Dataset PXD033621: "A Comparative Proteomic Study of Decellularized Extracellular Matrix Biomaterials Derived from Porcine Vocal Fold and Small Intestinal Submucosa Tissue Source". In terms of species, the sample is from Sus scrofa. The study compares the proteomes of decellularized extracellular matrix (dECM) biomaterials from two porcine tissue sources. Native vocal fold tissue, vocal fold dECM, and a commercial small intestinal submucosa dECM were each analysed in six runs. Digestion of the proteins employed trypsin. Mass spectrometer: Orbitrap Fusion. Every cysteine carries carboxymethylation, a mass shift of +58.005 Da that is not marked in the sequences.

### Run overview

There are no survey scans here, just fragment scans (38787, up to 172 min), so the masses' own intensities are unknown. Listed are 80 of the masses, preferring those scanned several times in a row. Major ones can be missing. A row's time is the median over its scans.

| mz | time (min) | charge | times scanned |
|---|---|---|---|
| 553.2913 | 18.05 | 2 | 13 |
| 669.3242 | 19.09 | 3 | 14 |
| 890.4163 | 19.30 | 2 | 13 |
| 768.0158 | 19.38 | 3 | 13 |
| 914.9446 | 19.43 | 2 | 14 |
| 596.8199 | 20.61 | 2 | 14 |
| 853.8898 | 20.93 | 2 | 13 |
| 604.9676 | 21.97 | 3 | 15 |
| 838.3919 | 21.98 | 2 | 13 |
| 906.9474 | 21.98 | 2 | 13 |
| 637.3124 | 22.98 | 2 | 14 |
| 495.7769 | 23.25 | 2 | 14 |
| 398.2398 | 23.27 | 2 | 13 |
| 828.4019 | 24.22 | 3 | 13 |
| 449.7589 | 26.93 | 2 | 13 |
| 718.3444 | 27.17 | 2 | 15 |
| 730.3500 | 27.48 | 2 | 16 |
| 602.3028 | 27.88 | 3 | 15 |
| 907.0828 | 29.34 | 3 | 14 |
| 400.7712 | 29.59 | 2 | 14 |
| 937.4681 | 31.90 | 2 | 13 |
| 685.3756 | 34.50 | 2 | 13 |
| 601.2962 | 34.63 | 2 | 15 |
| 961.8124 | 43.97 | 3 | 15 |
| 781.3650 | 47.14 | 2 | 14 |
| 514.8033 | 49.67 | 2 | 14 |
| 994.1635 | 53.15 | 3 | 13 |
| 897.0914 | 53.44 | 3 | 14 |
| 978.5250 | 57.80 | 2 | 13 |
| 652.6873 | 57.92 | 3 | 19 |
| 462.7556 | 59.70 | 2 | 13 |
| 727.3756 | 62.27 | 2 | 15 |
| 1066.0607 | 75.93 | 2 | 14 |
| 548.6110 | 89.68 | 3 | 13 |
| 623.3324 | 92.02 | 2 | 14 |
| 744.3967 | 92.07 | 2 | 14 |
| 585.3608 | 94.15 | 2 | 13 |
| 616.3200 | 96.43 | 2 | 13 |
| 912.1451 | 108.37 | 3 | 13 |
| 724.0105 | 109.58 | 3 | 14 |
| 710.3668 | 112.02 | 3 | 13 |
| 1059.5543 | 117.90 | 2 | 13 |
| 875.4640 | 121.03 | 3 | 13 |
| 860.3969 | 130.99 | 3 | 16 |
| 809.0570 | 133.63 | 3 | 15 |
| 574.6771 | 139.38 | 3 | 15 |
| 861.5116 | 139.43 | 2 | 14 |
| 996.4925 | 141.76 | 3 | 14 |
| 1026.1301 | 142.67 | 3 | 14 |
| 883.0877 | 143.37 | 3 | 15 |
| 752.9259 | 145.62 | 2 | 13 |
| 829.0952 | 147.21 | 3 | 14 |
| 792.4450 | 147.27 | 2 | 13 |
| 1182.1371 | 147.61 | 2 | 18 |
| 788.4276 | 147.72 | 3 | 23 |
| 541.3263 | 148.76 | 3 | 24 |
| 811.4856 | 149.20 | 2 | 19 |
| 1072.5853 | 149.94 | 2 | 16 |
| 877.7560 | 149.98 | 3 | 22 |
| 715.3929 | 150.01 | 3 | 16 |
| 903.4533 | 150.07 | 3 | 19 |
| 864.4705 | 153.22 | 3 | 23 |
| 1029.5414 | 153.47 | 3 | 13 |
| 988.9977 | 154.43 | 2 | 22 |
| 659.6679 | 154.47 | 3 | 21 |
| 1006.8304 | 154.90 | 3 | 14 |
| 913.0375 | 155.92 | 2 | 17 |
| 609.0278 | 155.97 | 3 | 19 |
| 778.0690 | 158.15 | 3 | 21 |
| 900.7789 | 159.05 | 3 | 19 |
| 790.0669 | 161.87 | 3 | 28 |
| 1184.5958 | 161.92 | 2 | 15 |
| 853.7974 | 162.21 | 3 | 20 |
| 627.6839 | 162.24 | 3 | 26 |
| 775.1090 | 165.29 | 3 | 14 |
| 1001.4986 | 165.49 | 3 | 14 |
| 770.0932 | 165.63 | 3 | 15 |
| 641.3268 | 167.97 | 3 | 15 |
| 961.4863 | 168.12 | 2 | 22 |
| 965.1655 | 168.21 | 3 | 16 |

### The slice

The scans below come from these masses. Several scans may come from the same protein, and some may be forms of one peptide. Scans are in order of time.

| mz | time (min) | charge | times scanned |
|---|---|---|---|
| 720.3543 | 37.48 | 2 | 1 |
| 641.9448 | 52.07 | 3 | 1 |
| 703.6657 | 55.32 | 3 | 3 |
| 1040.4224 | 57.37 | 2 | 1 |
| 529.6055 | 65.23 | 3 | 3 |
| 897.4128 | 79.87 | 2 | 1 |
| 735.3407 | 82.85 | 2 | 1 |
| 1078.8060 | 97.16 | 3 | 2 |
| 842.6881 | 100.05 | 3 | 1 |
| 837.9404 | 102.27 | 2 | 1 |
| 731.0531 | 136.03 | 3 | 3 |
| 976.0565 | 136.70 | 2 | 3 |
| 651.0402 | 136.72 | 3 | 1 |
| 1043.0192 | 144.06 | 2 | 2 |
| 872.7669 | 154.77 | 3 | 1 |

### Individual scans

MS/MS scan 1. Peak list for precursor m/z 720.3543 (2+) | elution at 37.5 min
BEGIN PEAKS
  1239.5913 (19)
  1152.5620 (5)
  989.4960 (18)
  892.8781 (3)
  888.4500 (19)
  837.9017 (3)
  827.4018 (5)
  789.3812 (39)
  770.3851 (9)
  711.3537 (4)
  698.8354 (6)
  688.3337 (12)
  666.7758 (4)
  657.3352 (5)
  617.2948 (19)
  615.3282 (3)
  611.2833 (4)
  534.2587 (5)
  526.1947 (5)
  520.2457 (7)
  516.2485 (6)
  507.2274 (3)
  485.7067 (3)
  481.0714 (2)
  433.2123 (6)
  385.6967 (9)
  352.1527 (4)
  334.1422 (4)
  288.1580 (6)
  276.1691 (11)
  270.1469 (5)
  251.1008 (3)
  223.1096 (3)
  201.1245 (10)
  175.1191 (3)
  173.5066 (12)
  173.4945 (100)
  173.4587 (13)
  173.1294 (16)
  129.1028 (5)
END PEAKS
ID: TVSYTVTAPEDTR
Posterior probability: 0.99
Explained peaks: 173.1294 = a2; 175.1191 = y1; 201.1245 = b2; 270.1469 = b3-18; 276.1691 = y2; 288.1580 = b3; 334.1422 = SYT-18 internal; 352.1527 = SYT internal; 433.2123 = b4-18; 520.2457 = y4; 534.2587 = b5-18; 617.2948 = y5; 688.3337 = y6; 711.3537 = p-18^2+; 789.3812 = y7; 888.4500 = y8; 989.4960 = y9; 1152.5620 = y10; 1239.5913 = y11

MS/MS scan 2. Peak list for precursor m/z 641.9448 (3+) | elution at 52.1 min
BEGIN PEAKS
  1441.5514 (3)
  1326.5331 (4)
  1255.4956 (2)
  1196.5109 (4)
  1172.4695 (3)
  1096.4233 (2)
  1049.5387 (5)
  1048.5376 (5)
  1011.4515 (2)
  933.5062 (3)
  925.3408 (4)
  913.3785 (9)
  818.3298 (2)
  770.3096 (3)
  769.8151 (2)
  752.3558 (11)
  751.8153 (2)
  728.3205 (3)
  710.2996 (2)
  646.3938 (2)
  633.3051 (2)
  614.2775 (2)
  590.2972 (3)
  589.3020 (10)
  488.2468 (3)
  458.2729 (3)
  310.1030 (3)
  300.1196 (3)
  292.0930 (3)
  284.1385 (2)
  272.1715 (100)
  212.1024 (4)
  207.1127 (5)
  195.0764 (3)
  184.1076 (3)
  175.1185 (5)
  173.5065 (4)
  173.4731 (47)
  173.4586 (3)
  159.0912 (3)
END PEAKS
ID: NPDADKSPWCYTTDPR
Posterior probability: 0.99
Explained peaks: 159.0912 = imm(W); 175.1185 = y1; 184.1076 = a2; 195.0764 = b2-17; 212.1024 = b2; 272.1715 = y2; 284.1385 = PW internal; 310.1030 = b3-17; 488.2468 = y4; 614.2775 = PDADKS internal; 728.3205 = b7; 752.3558 = y6; 913.3785 = y7; 1011.4515 = b9; 1172.4695 = b10; 1196.5109 = y9

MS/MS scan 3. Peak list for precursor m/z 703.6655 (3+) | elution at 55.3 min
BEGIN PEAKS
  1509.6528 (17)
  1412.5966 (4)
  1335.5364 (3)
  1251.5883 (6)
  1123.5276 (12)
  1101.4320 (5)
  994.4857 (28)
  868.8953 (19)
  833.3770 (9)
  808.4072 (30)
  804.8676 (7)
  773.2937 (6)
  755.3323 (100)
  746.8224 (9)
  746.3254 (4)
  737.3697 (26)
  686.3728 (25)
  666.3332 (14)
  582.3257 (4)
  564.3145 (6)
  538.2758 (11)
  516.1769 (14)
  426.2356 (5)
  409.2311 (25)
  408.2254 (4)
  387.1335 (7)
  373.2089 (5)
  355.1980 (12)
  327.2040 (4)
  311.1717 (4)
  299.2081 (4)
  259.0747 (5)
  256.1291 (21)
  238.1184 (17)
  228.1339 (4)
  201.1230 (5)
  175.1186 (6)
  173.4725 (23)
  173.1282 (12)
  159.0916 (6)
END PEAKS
ID: ATTVAGVPCQEWAAQEPHR
Posterior probability: 0.99
Explained peaks: 159.0916 = imm(W); 173.1282 = TV-28 internal; 175.1186 = y1; 201.1230 = TV internal; 228.1339 = VAG internal; 256.1291 = b3-18; 259.0747 = PC internal; 327.2040 = VAGV internal; 355.1980 = b4-18; 373.2089 = b4; 387.1335 = PCQ internal; 409.2311 = y3; 426.2356 = b5-18; 516.1769 = PCQE internal; 538.2758 = y4; 582.3257 = b7-18; 666.3332 = y5; 737.3697 = y6; 746.3254 = y12-18^2+; 746.8224 = y12-17^2+; 755.3323 = y12^2+; 773.2937 = PCQEWA internal; 804.8676 = y13^2+; 808.4072 = y7; 833.3770 = y14^2+; 868.8953 = y15^2+; 994.4857 = y8; 1123.5276 = y9; 1251.5883 = y10; 1412.5966 = y11; 1509.6528 = y12

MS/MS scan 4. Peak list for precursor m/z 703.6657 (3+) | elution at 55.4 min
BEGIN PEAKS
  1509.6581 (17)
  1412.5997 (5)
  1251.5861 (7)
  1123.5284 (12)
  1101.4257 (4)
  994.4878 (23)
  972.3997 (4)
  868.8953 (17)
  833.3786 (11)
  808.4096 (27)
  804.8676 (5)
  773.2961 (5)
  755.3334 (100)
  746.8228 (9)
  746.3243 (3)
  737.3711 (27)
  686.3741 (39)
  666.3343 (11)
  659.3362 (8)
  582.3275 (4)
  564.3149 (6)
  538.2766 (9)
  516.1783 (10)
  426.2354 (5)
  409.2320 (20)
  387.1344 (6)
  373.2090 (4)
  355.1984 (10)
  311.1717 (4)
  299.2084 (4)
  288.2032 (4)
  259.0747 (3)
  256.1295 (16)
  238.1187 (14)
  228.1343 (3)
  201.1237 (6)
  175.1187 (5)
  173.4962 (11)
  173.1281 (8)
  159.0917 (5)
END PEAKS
The same precursor as scan 3 and at about the same time. Recurring here: scan 3's y9, y10, y11, y12, y12^2+, y13^2+, y14^2+ and y15^2+.
ID: ATTVAGVPCQEWAAQEPHR
Posterior probability: 0.99
Explained peaks: 159.0917 = imm(W); 173.1281 = TV-28 internal; 175.1187 = y1; 201.1237 = TV internal; 228.1343 = VAG internal; 256.1295 = b3-18; 259.0747 = PC internal; 355.1984 = b4-18; 373.2090 = b4; 387.1344 = PCQ internal; 409.2320 = y3; 426.2354 = b5-18; 516.1783 = PCQE internal; 538.2766 = y4; 582.3275 = b7-18; 666.3343 = y5; 737.3711 = y6; 746.3243 = y12-18^2+; 746.8228 = y12-17^2+; 755.3334 = y12^2+; 773.2961 = PCQEWA internal; 804.8676 = y13^2+; 808.4096 = y7; 833.3786 = y14^2+; 868.8953 = y15^2+; 994.4878 = y8; 1123.5284 = y9; 1251.5861 = y10; 1412.5997 = y11; 1509.6581 = y12

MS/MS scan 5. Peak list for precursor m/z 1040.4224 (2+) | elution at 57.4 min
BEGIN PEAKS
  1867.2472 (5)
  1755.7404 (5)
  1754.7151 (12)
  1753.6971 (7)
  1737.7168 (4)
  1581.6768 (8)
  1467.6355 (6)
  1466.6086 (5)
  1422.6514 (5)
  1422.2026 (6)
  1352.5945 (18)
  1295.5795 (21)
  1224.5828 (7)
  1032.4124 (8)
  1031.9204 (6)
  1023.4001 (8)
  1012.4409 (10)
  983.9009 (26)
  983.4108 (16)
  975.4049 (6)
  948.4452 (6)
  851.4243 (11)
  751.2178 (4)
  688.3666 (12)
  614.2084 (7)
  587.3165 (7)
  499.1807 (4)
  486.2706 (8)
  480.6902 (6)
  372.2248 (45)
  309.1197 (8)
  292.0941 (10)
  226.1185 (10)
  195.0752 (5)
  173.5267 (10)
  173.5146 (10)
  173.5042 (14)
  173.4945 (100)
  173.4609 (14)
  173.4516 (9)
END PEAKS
ID: NPDGDDNGPWCYTTNPQK
Posterior probability: 0.99
Explained peaks: 195.0752 = b2-17; 226.1185 = PQ internal; 309.1197 = b3-18; 372.2248 = y3; 486.2706 = y4; 499.1807 = b5; 587.3165 = y5; 614.2084 = b6; 688.3666 = y6; 851.4243 = y7; 983.4108 = y17^2+; 1012.4409 = y8; 1031.9204 = p-17^2+; 1295.5795 = y10; 1352.5945 = y11; 1581.6768 = y13; 1753.6971 = y15; 1754.7151 = y15 isotope

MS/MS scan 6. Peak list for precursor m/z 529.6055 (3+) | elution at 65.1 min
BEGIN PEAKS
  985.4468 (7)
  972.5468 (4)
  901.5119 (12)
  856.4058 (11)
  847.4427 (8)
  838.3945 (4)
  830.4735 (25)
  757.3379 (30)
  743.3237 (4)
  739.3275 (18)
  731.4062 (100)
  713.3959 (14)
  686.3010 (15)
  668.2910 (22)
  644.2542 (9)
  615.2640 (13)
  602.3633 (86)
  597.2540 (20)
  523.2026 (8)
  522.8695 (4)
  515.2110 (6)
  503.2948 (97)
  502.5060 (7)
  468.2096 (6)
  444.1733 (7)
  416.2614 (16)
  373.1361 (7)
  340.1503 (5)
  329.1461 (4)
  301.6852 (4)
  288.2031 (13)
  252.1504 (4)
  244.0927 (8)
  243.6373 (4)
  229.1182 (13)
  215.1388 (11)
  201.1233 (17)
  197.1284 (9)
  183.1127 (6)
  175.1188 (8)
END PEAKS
ID: EIDQEAAVEVSQLR
Posterior probability: 0.99
Explained peaks: 175.1188 = y1; 201.1233 = ID-28 internal; 215.1388 = a2; 229.1182 = ID internal; 243.6373 = y4-17^2+; 244.0927 = DQ internal; 252.1504 = y4^2+; 288.2031 = y2; 301.6852 = y5^2+; 329.1461 = QEA internal; 340.1503 = b3-18; 373.1361 = DQE internal; 416.2614 = y3; 444.1733 = DQEA internal; 468.2096 = b4-18; 503.2948 = y4; 597.2540 = b5-18; 602.3633 = y5; 615.2640 = b5; 668.2910 = b6-18; 686.3010 = b6; 713.3959 = y6-18; 731.4062 = y6; 739.3275 = b7-18; 757.3379 = b7; 830.4735 = y7; 838.3945 = b8-18; 856.4058 = b8; 901.5119 = y8; 972.5468 = y9; 985.4468 = b9

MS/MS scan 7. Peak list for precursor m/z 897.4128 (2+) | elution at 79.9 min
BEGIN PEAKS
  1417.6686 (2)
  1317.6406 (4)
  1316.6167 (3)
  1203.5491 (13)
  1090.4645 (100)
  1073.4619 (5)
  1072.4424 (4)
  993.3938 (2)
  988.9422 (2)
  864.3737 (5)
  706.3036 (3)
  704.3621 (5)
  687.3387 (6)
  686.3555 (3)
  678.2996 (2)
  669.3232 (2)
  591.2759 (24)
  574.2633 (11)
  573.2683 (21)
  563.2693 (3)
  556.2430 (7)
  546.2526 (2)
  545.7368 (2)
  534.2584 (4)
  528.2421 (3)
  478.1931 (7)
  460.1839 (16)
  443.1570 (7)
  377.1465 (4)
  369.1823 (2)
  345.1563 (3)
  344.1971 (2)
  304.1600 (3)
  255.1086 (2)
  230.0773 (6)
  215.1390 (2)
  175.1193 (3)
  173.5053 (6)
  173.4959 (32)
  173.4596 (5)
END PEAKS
ID: no reliable match

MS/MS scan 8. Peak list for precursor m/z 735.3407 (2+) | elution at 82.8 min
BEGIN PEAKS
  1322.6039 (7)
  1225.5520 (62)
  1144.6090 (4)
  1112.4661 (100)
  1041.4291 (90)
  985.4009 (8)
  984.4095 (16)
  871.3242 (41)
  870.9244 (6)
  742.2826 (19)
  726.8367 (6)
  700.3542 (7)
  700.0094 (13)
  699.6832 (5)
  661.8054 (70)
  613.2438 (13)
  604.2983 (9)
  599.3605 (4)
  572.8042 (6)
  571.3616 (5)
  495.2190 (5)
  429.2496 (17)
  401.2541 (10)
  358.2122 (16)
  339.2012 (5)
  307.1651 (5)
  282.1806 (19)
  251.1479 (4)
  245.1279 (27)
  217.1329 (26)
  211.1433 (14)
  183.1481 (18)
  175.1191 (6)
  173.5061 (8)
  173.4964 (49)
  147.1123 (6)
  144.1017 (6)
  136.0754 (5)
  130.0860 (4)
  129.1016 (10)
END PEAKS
ID: FPLAGLEENYCR
Posterior probability: 0.99
Explained peaks: 136.0754 = imm(Y); 175.1191 = y1; 183.1481 = PL-28 internal; 211.1433 = PL internal; 217.1329 = a2; 245.1279 = b2; 282.1806 = PLA internal; 339.2012 = PLAG internal; 358.2122 = b3; 401.2541 = a4; 429.2496 = b4; 571.3616 = a6; 599.3605 = b6; 613.2438 = y4; 661.8054 = y11^2+; 742.2826 = y5; 871.3242 = y6; 984.4095 = y7; 1041.4291 = y8; 1112.4661 = y9; 1225.5520 = y10; 1322.6039 = y11

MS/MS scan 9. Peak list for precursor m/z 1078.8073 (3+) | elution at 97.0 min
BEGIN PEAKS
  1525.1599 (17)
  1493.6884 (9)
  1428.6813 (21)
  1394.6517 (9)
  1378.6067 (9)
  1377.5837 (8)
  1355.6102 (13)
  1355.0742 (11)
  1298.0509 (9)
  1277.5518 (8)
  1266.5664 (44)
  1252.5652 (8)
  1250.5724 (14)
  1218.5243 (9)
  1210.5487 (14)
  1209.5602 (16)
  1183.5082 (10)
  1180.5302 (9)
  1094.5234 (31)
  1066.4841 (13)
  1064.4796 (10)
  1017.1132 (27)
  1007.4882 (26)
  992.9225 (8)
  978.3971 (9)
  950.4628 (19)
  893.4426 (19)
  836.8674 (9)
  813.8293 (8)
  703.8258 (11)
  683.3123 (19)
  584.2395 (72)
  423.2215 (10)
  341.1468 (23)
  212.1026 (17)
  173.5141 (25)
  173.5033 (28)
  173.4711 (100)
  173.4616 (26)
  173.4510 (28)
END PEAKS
ID: VSPNELCAGHLAGGIDSCQGDSGGPLVCFEK
Posterior probability: 0.90
Explained peaks: 212.1026 = GGP internal; 341.1468 = PNE internal; 423.2215 = y3; 584.2395 = y4; 683.3123 = y5; 893.4426 = y7; 950.4628 = y8; 992.9225 = y19^2+; 1007.4882 = y9; 1094.5234 = y10; 1209.5602 = y11; 1250.5724 = b12; 1266.5664 = y12; 1298.0509 = y25^2+; 1377.5837 = y13-17; 1394.6517 = y13

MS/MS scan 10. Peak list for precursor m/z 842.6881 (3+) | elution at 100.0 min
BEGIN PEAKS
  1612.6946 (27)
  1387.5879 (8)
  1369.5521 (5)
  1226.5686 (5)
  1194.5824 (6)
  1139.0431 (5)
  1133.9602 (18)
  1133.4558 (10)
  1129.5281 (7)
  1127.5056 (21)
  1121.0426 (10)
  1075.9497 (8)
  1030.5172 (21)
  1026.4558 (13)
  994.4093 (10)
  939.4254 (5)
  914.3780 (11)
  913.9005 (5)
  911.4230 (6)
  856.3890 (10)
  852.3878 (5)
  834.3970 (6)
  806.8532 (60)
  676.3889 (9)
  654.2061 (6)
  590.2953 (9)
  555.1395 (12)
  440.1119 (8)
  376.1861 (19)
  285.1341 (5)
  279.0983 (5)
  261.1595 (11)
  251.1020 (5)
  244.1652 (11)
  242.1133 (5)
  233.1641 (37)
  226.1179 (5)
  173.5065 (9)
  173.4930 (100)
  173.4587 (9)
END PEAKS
ID: LFDYCDVPQCVTSSFDCGKPK
Posterior probability: 0.99
Explained peaks: 226.1179 = PQ internal; 233.1641 = a2; 244.1652 = y2; 251.1020 = DY-28 internal; 261.1595 = b2; 279.0983 = DY internal; 376.1861 = b3; 440.1119 = DYC internal; 555.1395 = DYCD internal; 590.2953 = y5; 806.8532 = y14^2+; 852.3878 = y7; 856.3890 = y15^2+; 913.9005 = y16^2+; 939.4254 = y8; 994.4093 = y17^2+; 1026.4558 = y9; 1075.9497 = y18^2+; 1127.5056 = y10; 1133.4558 = y19^2+; 1133.9602 = y19^2+ isotope; 1226.5686 = y11; 1387.5879 = y12; 1612.6946 = y14

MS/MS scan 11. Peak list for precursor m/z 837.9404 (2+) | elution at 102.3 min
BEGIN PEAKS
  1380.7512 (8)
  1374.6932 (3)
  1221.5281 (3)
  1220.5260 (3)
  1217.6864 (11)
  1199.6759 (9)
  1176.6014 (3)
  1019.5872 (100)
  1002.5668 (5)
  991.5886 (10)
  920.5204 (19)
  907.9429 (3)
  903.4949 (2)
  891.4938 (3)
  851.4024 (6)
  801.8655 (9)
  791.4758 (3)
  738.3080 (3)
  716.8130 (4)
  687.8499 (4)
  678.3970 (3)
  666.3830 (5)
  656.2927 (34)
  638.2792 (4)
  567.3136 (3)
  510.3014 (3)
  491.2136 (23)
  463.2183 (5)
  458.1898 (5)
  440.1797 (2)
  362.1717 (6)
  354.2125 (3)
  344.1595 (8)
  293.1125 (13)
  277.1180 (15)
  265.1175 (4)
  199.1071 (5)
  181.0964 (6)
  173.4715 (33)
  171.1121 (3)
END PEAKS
ID: KGPAPLNLEVPTYEF
Posterior probability: 0.99
Explained peaks: 171.1121 = PT-28 internal; 181.0964 = PT-18 internal; 199.1071 = PT internal; 265.1175 = TY internal; 277.1180 = y2-18; 293.1125 = YE internal; 344.1595 = PTY-18 internal; 354.2125 = b4; 362.1717 = PTY internal; 440.1797 = y3-18; 458.1898 = y3; 491.2136 = PTYE internal; 510.3014 = b10^2+; 567.3136 = PLNLE internal; 638.2792 = y5-18; 656.2927 = y5; 666.3830 = PLNLEV internal; 678.3970 = b7; 791.4758 = b8; 903.4949 = b9-17; 920.5204 = b9; 991.5886 = a10; 1002.5668 = b10-17; 1019.5872 = b10; 1199.6759 = b12-18; 1217.6864 = b12; 1374.6932 = y12-18; 1380.7512 = b13

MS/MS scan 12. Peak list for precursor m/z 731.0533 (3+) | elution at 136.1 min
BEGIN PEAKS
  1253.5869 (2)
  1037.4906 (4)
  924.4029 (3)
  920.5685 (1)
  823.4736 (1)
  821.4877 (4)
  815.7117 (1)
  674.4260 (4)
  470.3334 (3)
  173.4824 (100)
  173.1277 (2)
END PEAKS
ID: TVIGDHGDEIFSVFGFPLLK
Posterior probability: 0.90
Explained peaks: 173.1277 = a2; 470.3334 = y4; 674.4260 = y6; 821.4877 = y7; 920.5685 = y8; 924.4029 = b9; 1037.4906 = b10; 1253.5869 = b12-18

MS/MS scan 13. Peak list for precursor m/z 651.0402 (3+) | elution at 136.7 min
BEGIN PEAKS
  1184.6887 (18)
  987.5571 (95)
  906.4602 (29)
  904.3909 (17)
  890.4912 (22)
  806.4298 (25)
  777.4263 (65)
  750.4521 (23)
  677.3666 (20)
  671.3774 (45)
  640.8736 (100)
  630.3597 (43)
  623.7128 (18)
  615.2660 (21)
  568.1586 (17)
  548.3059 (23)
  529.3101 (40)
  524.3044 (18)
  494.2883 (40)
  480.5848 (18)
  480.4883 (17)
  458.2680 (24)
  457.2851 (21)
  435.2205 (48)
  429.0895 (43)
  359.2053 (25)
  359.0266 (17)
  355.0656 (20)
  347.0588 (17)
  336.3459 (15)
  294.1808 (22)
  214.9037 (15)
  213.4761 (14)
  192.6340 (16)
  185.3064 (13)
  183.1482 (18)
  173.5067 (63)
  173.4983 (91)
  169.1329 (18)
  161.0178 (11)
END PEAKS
ID: VDPVLFPPVPLFTAVPSR
Posterior probability: 0.90
Explained peaks: 294.1808 = PPV internal; 359.2053 = y3; 457.2851 = PVLF internal; 458.2680 = y4; 494.2883 = y9^2+; 524.3044 = b5; 529.3101 = y5; 630.3597 = y6; 640.8736 = y12^2+; 671.3774 = b6; 777.4263 = y7; 987.5571 = y9

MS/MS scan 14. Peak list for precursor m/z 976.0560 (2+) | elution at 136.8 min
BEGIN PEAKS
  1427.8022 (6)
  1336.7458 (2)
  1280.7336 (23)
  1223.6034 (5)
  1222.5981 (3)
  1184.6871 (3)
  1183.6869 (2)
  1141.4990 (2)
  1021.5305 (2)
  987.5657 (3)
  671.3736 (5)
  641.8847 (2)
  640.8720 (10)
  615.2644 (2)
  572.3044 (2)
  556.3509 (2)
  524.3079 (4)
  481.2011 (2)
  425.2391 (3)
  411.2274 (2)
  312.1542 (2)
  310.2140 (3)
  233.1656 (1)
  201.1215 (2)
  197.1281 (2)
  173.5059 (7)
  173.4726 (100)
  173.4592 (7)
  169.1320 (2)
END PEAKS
The same neutral mass as scan 13, in a different charge state and at about the same time. Shared peaks include scan 13's b5, b6, y9 and y12^2+.
ID: VDPVLFPPVPLFTAVPSR
Posterior probability: 0.90
Explained peaks: 310.2140 = PVL internal; 312.1542 = b3; 411.2274 = b4; 425.2391 = DPVL internal; 524.3079 = b5; 640.8720 = y12^2+; 671.3736 = b6; 987.5657 = y9; 1183.6869 = y11; 1184.6871 = y11 isotope; 1280.7336 = y12; 1427.8022 = y13

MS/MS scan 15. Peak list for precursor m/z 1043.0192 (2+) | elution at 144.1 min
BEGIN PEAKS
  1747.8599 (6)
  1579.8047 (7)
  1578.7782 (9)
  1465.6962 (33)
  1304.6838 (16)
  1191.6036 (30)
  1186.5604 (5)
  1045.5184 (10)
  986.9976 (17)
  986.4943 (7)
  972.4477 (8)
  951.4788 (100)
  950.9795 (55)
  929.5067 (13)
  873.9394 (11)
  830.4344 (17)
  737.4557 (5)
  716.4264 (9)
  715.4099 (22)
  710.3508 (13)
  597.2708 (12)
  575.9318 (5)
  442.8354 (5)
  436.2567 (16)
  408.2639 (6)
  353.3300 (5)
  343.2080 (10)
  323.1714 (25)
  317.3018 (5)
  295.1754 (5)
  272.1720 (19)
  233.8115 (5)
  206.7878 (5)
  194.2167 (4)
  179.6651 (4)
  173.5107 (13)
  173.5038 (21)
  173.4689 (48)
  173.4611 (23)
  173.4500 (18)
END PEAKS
ID: [Acetyl]-AAPGPALCLFDVDGTLTAPR
Posterior probability: 0.99
Explained peaks: 272.1720 = y2; 323.1714 = APGP internal; 343.2080 = y3; 436.2567 = PGPAL internal; 597.2708 = PGPALC internal; 715.4099 = y7; 830.4344 = y8; 873.9394 = y16^2+; 929.5067 = y9; 950.9795 = y18^2+; 951.4788 = y18^2+ isotope; 986.4943 = y19^2+; 1191.6036 = y11; 1304.6838 = y12; 1465.6962 = y13; 1578.7782 = y14

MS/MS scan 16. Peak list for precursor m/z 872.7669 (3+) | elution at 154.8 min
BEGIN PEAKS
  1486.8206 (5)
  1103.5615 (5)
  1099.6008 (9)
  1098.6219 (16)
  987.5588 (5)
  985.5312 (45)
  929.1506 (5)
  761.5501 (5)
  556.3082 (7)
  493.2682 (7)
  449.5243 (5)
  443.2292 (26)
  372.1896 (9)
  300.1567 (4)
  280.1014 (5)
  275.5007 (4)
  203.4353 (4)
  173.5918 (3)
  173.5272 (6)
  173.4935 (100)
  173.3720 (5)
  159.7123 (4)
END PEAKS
ID: [Gln->pyro-Glu]-QLFALSCTAEEQGVLPEDLSGVIR
Posterior probability: 0.60
Other contenders: something unlisted (prob. 0.40)
Explained peaks: 372.1896 = b3; 443.2292 = b4; 493.2682 = y9^2+; 556.3082 = b5; 985.5312 = y9; 1098.6219 = y10

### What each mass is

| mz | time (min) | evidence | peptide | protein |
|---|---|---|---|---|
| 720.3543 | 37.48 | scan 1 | TVSYTVTAPEDTR | Phosphomannomutase (A0A8D1AX36) |
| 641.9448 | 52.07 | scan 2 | NPDADKSPWCYTTDPR | PLG |
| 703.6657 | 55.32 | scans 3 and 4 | ATTVAGVPCQEWAAQEPHR | PLG |
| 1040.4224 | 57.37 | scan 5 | NPDGDDNGPWCYTTNPQK | PLG |
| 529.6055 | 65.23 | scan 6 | EIDQEAAVEVSQLR | UQCRFS1 |
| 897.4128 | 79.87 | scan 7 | unlabelled | - |
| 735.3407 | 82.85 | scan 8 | FPLAGLEENYCR | PLG |
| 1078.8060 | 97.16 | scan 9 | VSPNELCAGHLAGGIDSCQGDSGGPLVCFEK | PLG |
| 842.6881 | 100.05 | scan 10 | LFDYCDVPQCVTSSFDCGKPK | PLG |
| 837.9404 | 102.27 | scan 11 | KGPAPLNLEVPTYEF | UQCRFS1 |
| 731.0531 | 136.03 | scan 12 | TVIGDHGDEIFSVFGFPLLK | Liver carboxylesterase (Q29550) |
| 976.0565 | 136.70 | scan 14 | VDPVLFPPVPLFTAVPSR | MOGS |
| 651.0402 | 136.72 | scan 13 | VDPVLFPPVPLFTAVPSR | MOGS |
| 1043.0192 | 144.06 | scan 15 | [Acetyl]-AAPGPALCLFDVDGTLTAPR | Phosphomannomutase (A0A8D1AX36) |
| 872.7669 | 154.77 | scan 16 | [Gln->pyro-Glu]-QLFALSCTAEEQGVLPEDLSGVIR (uncertain) | GNAI2, if the peptide is right |

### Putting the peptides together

- Scans 1 and 15: 2 peptides of Phosphomannomutase (A0A8D1AX36). These scans cover residues 2-21 and 210-222 of its 230 residues.
- Scans 2, 3, 4, 5, 8, 9 and 10: 6 peptides of Plasminogen (PLG, P06867). These scans cover residues 142-153, 428-443, 493-511, 532-570 and 738-768 of its 809 residues.
- Scans 6 and 11: 2 peptides of Ubiquinol-cytochrome c reductase, Rieske iron-sulfur polypeptide 1 (UQCRFS1, F1RNZ1). These scans cover residues 208-221 and 276-290 of its 299 residues.